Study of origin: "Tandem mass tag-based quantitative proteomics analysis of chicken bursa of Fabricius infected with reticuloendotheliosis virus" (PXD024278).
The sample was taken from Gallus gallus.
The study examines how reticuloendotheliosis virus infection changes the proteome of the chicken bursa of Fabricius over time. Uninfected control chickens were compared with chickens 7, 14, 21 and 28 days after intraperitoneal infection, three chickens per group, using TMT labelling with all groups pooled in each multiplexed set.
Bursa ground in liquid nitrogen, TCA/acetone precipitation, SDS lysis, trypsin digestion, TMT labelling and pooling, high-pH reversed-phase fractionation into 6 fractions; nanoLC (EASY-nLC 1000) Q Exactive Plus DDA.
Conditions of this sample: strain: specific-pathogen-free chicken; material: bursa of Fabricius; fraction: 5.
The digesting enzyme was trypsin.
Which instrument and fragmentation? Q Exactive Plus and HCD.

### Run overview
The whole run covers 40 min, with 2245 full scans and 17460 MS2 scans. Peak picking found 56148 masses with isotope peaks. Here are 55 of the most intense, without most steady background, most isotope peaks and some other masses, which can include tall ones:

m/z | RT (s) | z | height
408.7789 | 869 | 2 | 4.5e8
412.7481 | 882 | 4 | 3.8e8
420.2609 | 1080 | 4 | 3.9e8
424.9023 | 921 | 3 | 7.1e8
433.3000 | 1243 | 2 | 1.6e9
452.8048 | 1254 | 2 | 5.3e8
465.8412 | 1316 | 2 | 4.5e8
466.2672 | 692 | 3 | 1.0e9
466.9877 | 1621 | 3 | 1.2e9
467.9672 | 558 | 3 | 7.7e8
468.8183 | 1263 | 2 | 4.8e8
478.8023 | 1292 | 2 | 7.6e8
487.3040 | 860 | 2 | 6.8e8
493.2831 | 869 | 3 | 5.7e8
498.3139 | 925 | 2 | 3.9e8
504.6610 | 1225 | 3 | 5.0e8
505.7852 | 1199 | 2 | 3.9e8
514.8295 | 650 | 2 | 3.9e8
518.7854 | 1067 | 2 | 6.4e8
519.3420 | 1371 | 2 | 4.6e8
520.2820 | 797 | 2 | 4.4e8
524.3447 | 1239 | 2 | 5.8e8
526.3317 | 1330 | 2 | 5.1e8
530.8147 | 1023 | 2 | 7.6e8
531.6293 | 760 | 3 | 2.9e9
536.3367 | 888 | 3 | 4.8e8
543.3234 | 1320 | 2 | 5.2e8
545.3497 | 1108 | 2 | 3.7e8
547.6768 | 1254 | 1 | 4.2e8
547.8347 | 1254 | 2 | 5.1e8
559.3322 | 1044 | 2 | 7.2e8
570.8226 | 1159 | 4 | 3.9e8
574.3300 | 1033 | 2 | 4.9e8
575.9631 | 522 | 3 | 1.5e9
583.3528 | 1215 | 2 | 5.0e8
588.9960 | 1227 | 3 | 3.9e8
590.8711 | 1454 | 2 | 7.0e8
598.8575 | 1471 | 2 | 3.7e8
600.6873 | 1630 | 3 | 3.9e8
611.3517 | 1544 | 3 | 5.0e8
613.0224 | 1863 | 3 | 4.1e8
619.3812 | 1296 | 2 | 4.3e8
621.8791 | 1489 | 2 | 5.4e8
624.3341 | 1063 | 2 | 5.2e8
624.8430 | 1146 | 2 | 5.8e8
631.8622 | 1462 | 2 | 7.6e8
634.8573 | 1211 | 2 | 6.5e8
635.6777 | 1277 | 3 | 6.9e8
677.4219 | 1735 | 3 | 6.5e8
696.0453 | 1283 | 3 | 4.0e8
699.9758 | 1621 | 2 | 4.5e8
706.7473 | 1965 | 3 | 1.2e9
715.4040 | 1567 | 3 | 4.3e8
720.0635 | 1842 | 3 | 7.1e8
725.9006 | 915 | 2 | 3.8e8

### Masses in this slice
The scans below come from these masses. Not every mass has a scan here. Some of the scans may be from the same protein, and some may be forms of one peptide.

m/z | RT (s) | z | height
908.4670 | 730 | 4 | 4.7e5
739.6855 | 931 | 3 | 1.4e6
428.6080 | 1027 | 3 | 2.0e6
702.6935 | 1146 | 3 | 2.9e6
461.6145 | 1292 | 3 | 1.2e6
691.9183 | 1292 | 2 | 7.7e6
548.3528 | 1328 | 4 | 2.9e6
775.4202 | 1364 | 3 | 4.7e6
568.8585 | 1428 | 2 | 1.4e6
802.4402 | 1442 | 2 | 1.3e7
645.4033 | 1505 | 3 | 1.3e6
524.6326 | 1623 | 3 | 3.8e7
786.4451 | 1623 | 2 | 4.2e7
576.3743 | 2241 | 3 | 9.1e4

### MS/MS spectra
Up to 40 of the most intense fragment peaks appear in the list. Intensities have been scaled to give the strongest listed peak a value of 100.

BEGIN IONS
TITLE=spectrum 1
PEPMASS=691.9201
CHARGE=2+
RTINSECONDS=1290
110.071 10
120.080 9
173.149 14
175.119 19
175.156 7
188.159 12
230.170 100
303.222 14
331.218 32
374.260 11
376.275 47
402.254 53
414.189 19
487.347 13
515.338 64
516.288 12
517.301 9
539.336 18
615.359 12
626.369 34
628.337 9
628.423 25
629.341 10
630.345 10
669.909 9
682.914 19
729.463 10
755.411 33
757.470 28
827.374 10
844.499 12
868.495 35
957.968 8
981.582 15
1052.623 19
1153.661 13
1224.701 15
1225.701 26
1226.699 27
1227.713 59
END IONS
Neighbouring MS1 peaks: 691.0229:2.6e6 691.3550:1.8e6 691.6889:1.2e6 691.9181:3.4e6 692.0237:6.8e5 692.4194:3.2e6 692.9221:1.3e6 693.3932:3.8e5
Fragment ions: 230.17 = whole tag; 515.34 = b3; 402.25 = b2; 376.28 = y1; 868.50 = y5; 626.37 = y3; 755.41 = y4; 331.22 = b1; 757.47 = b5; 628.42 = b4; 1052.62 = y7; 682.91 = precursor-18(2+); 539.34 = y2; 981.58 = y6; 303.22 = a1; 487.35 = a3; 844.50 = b6; 374.26 = a2
Candidates, best first:
1) [TMT6plex]-TAIIESYK[TMT6plex]: almost certain, 99%
Source protein: Platelet glycoprotein 4 (RCJMB04_5p23, Q5ZLI8)

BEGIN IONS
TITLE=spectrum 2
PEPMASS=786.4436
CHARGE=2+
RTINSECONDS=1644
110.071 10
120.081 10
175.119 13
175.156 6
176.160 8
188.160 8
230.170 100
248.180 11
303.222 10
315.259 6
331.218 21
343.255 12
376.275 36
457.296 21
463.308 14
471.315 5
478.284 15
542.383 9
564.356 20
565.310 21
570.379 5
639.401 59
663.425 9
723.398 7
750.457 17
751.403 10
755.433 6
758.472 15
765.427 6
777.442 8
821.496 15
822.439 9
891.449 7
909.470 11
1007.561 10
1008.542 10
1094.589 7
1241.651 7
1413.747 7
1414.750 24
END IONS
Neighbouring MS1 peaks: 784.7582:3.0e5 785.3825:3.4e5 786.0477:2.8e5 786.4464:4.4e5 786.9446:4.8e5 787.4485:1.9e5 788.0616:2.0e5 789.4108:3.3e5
Fragment ions: 230.17 = whole tag; 376.28 = y1; 565.31 = b3; 331.22 = b1; 564.36 = y3; 750.46 = y5; 821.50 = y6; 478.28 = b2; 463.31 = y2; 909.47 = b6; 751.40 = b4; 303.22 = a1; 1007.56 = y7; 1008.54 = b7; 120.08 = imm F; 822.44 = b5; 663.43 = y4; 777.44 = precursor-18(2+); 1094.59 = y8; 1241.65 = y9; 891.45 = b6-18
Candidates, best first:
1) [TMT6plex]-TFSWASVTSK[TMT6plex]: almost certain, 99%
Source protein: Ras GTPase-activating protein-binding protein 1 (RCJMB04_1j5, Q5ZMN1)

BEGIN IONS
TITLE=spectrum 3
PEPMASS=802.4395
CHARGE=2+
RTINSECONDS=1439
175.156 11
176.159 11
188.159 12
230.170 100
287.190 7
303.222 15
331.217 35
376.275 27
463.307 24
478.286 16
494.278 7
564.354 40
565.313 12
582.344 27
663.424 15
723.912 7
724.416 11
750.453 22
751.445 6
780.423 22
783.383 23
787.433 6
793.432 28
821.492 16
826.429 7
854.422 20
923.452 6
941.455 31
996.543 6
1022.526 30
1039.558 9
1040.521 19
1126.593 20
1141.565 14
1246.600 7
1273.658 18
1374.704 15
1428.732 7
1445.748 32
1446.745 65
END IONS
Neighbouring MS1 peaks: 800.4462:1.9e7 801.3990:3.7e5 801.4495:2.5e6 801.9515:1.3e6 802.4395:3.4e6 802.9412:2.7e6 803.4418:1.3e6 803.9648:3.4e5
Relative to scan 2, this peptide measures about 31.99 Da heavier. Recurring here: scan 2's b2, b3, y1, y2, y3, y4, y5 and y6. Moved by the same mass: scan 2's b4 to 783.38, b5 to 854.42, b6 to 941.46, b7 to 1040.52, y7 to 1039.56.
Fragment ions: 230.17 = whole tag; 564.35 = y3; 331.22 = b1; 941.46 = b6; 793.43 = precursor-18(2+); 376.28 = y1; 463.31 = y2; 783.38 = b4; 750.45 = y5; 1126.59 = y8; 854.42 = b5; 1040.52 = b7; 1273.66 = y9; 821.49 = y6; 478.29 = b2; 303.22 = a1; 663.42 = y4; 1141.57 = b8; 565.31 = b3; 1039.56 = y7; 826.43 = a5
Candidates, best first:
1) [TMT6plex]-TFSW[Dioxidation]ASVTSK[TMT6plex]: highly likely, 90%
Source protein: Ras GTPase-activating protein-binding protein 1 (RCJMB04_1j5, Q5ZMN1)

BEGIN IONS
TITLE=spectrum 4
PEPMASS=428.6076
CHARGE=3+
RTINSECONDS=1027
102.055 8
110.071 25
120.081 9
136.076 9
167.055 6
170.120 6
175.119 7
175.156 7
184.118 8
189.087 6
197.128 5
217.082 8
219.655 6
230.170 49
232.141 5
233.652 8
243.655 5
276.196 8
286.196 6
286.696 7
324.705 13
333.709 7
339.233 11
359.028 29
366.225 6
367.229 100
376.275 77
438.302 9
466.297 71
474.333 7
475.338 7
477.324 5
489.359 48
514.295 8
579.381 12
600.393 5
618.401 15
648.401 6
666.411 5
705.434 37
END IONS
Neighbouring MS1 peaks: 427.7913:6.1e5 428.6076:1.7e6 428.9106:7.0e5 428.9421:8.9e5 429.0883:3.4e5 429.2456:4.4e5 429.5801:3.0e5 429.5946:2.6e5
Fragment ions: 367.23 = b1; 376.28 = y1; 466.30 = b2; 230.17 = whole tag; 489.36 = y2; 705.43 = y4; 110.07 = imm H; 618.40 = y3; 324.71 = b4-18(2+); 579.38 = b3; 339.23 = a1; 438.30 = a2; 102.06 = imm E; 217.08 = internal SE; 233.65 = b2(2+); 184.12 = b1(2+); 333.71 = b4(2+); 189.09 = internal SE-28; 648.40 = b4-18; 666.41 = b4; 600.39 = y3-18
Candidates, best first:
1) [TMT6plex]-HVLSELK[TMT6plex]: almost certain, 99%
Source protein: Histone-lysine N-methyltransferase, H3 lysine-36 specific (NSD1, A0A8V0Y2K5)

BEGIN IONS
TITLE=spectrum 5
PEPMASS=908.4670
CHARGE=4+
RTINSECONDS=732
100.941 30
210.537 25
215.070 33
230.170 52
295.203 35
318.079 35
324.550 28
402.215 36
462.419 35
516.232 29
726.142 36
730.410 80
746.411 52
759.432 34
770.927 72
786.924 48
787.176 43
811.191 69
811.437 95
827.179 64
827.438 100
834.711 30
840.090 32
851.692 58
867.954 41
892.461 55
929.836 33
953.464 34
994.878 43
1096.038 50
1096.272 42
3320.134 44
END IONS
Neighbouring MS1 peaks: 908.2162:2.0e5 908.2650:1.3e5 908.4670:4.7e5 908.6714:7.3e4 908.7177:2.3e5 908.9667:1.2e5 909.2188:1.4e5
Fragment ions: -
Candidates, best first: not identified

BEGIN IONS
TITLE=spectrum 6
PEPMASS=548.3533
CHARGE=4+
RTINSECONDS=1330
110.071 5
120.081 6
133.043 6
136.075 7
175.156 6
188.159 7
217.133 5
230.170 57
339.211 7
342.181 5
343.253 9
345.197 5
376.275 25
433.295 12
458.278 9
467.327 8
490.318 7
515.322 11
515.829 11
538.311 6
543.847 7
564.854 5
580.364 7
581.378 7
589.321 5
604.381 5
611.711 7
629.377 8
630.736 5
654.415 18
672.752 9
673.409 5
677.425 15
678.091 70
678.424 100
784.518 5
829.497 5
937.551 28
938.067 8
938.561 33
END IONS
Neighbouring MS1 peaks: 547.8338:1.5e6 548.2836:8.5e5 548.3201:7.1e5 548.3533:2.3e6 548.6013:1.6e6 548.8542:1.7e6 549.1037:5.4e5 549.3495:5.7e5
Fragment ions: 230.17 = whole tag; 376.28 = y1; 515.32 = b5(2+); 467.33 = y4(2+); 629.38 = b7(2+); 543.85 = precursor-18(4+); 581.38 = y6(2+); 630.74 = y10(3+); 564.85 = b6(2+)
Candidates, best first:
1) [TMT6plex]-ALK[TMT6plex]EEVESLK[TMT6plex]K[TMT6plex]: highly likely, 90%
Source protein: CTTNBP2 N-terminal like (CTTNBP2NL, A0A8V1AB01)

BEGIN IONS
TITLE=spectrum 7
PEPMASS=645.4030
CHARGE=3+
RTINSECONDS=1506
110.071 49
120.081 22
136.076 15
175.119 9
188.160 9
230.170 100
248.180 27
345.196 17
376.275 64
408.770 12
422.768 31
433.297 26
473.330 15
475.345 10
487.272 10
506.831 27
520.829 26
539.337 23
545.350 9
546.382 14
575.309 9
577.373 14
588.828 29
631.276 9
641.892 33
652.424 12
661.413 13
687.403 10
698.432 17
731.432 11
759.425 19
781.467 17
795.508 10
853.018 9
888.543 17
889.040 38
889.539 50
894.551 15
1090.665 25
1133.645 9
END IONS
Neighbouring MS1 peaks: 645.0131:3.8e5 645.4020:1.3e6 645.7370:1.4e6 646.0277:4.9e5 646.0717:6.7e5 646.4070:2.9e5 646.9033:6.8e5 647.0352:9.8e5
Fragment ions: 230.17 = whole tag; 376.28 = y1; 641.89 = b8(2+); 422.77 = b4(2+); 520.83 = b6(2+); 1090.67 = y7; 539.34 = y2; 781.47 = y4; 698.43 = b9(2+); 345.20 = b1; 136.08 = imm Y; 894.55 = y5; 577.37 = b7(2+); 652.42 = y3; 487.27 = b3; 795.51 = y10(2+)
Candidates, best first:
1) [TMT6plex]-DAAK[TMT6plex]PVIELYK[TMT6plex]: almost certain, 99%
Source protein: Adenylate kinase 4, mitochondrial (AK4, A0A8V0ZQU1)

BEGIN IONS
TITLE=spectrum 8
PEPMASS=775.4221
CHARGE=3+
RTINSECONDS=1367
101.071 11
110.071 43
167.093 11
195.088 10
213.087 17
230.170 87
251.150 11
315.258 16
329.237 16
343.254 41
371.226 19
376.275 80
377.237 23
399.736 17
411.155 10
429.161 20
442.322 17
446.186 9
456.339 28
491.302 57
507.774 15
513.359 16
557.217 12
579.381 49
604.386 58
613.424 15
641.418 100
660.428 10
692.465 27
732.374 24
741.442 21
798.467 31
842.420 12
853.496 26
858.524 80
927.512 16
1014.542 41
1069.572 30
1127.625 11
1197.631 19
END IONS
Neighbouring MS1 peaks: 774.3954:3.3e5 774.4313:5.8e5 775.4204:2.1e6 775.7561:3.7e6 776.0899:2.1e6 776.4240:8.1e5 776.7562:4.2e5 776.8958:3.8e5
Fragment ions: 641.42 = b4; 230.17 = whole tag; 376.28 = y1; 604.39 = y3; 491.30 = y2; 110.07 = imm H; 343.25 = b1; 1014.54 = y7; 798.47 = y5; 1069.57 = b8; 456.34 = b2; 853.50 = b6; 741.44 = y4; 429.16 = internal PDTD; 371.23 = y4(2+); 1197.63 = b9; 213.09 = internal PD; 399.74 = y5(2+); 513.36 = b3; 315.26 = a1; 927.51 = y6; 613.42 = a4; 507.77 = y7(2+); 557.22 = internal PDTDQ; 842.42 = y13(2+); 167.09 = internal GH-28; 101.07 = imm Q; 1127.63 = y8; 251.15 = internal HL; 195.09 = internal GH
Candidates, best first:
1) [TMT6plex]-LIGQPDTDQLSEGHLDK[TMT6plex]: almost certain, 99%
Source protein: Poly(ADP-ribose) polymerase family member 9 (PARP9, A0A8V0ZDQ8)

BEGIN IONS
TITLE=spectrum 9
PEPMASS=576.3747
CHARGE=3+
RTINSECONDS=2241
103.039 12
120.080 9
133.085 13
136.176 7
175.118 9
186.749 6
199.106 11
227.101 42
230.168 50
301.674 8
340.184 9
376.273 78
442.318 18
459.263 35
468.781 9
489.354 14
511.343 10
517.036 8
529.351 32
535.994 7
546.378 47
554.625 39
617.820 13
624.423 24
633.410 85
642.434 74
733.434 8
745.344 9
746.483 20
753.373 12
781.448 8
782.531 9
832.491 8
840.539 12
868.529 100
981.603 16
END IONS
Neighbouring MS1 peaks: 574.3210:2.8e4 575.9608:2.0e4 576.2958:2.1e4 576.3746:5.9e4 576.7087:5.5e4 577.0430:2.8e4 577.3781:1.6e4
Fragment ions: 868.53 = b6; 633.41 = y4; 376.27 = y1; 642.43 = b4; 230.17 = whole tag; 546.38 = y3; 227.10 = internal PE; 529.35 = b3; 624.42 = b4-18; 442.32 = b2; 981.60 = b7; 489.35 = y2; 840.54 = a6; 199.11 = internal PE-28; 511.34 = b3-18; 340.18 = internal IPE
Candidates, best first:
1) [TMT6plex]-LVSIPELLSGIK[TMT6plex]: almost certain, 99%
Source protein: Ubiquitin carboxyl-terminal hydrolase 24 (USP24, A0A8V0ZQ83)

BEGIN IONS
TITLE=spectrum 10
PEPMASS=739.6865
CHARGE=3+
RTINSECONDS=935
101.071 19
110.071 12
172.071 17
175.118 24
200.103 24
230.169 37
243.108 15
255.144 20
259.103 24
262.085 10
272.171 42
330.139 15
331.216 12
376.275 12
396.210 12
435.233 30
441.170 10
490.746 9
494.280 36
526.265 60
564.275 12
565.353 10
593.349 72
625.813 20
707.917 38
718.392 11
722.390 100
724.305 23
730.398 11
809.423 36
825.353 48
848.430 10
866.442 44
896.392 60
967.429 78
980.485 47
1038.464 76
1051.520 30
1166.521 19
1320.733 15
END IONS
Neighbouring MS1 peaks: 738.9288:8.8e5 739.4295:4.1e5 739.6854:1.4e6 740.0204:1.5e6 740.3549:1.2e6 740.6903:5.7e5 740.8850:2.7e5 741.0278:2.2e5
Fragment ions: 722.39 = b4; 967.43 = y8; 1038.46 = y9; 593.35 = b3; 896.39 = y7; 825.35 = y6; 980.49 = b7; 866.44 = b6; 272.17 = y2; 230.17 = whole tag; 809.42 = b5; 494.28 = b2; 435.23 = y3; 1051.52 = b8; 200.10 = internal AQ; 175.12 = y1; 259.10 = internal SGN; 724.31 = y5; 255.14 = y2-17; 101.07 = imm Q; 1166.52 = y10; 172.07 = internal GN; 330.14 = internal SGNA; 243.11 = internal GNA; 564.28 = y4; 331.22 = b1; 848.43 = b6-18; 262.09 = internal TC[Carbamidomethyl]; 565.35 = a3
Candidates, best first:
1) [TMT6plex]-TYVESGNAQAAATC[Carbamidomethyl]EYPR: almost certain, 99%
Source protein: Peroxidasin (PXDN, A0A8V0XDJ1)

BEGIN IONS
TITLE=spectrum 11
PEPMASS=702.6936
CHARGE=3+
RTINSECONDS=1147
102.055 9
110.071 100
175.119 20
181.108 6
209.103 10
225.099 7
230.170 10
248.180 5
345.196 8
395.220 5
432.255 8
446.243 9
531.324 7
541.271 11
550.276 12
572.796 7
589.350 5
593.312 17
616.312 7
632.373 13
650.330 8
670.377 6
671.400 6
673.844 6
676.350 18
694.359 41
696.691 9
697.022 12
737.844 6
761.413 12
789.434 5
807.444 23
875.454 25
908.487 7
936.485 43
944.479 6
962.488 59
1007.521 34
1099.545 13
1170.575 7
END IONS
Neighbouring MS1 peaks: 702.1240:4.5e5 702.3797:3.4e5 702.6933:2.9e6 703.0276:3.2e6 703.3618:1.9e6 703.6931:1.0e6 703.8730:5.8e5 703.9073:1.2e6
Fragment ions: 110.07 = imm H; 962.49 = y9; 936.49 = b6; 694.36 = b4; 1007.52 = b7; 875.45 = y8; 807.44 = b5; 175.12 = y1; 676.35 = b4-18; 593.31 = b3; 1099.55 = y10; 632.37 = y6; 697.02 = precursor-17(3+); 761.41 = y7; 550.28 = y10(2+); 541.27 = y10-18(2+); 209.10 = internal AH; 230.17 = whole tag; 446.24 = b2; 696.69 = precursor-18(3+); 102.06 = imm E; 432.26 = y4; 345.20 = b1; 616.31 = b9(2+); 572.80 = b8(2+); 531.32 = y5; 225.10 = internal HS; 908.49 = a6; 1170.58 = y11; 181.11 = internal AH-28; 944.48 = y9-18; 789.43 = b5-18
Candidates, best first:
1) [TMT6plex]-DTFTIEAHSNETVGSIR: almost certain, 99%
Source protein: Ubiquitin carboxyl-terminal hydrolase 24 (USP24, A0A8V0ZQ83)

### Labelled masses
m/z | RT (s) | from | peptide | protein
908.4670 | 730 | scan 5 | unlabelled | -
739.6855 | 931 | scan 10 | [TMT6plex]-TYVESGNAQAAATC[Carbamidomethyl]EYPR | PXDN
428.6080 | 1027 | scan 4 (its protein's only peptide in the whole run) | [TMT6plex]-HVLSELK[TMT6plex] | NSD1 (rests on one peptide)
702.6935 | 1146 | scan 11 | [TMT6plex]-DTFTIEAHSNETVGSIR | USP24
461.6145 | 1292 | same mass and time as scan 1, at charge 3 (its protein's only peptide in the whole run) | [TMT6plex]-TAIIESYK[TMT6plex] | Platelet glycoprotein 4 (Q5ZLI8) (rests on one peptide)
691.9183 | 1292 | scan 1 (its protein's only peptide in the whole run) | [TMT6plex]-TAIIESYK[TMT6plex] | Platelet glycoprotein 4 (Q5ZLI8) (rests on one peptide)
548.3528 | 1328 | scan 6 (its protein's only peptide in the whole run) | [TMT6plex]-ALK[TMT6plex]EEVESLK[TMT6plex]K[TMT6plex] | CTTNBP2NL (rests on one peptide)
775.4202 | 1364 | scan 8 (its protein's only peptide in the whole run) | [TMT6plex]-LIGQPDTDQLSEGHLDK[TMT6plex] | PARP9 (rests on one peptide)
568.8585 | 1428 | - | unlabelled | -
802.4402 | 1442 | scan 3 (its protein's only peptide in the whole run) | [TMT6plex]-TFSW[Dioxidation]ASVTSK[TMT6plex] | Ras GTPase-activating protein-binding protein 1 (Q5ZMN1) (rests on one peptide)
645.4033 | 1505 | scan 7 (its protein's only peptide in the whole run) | [TMT6plex]-DAAK[TMT6plex]PVIELYK[TMT6plex] | AK4 (rests on one peptide)
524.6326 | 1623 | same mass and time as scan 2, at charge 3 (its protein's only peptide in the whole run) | [TMT6plex]-TFSWASVTSK[TMT6plex] | Ras GTPase-activating protein-binding protein 1 (Q5ZMN1) (rests on one peptide)
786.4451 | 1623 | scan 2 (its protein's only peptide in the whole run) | [TMT6plex]-TFSWASVTSK[TMT6plex] | Ras GTPase-activating protein-binding protein 1 (Q5ZMN1) (rests on one peptide)
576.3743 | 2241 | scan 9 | [TMT6plex]-LVSIPELLSGIK[TMT6plex] | USP24

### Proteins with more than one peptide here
- Scans 9 and 11: 2 peptides of Ubiquitin carboxyl-terminal hydrolase 24 (USP24, A0A8V0ZQ83). These scans cover residues 352-363 and 964-980 of its 2612 residues.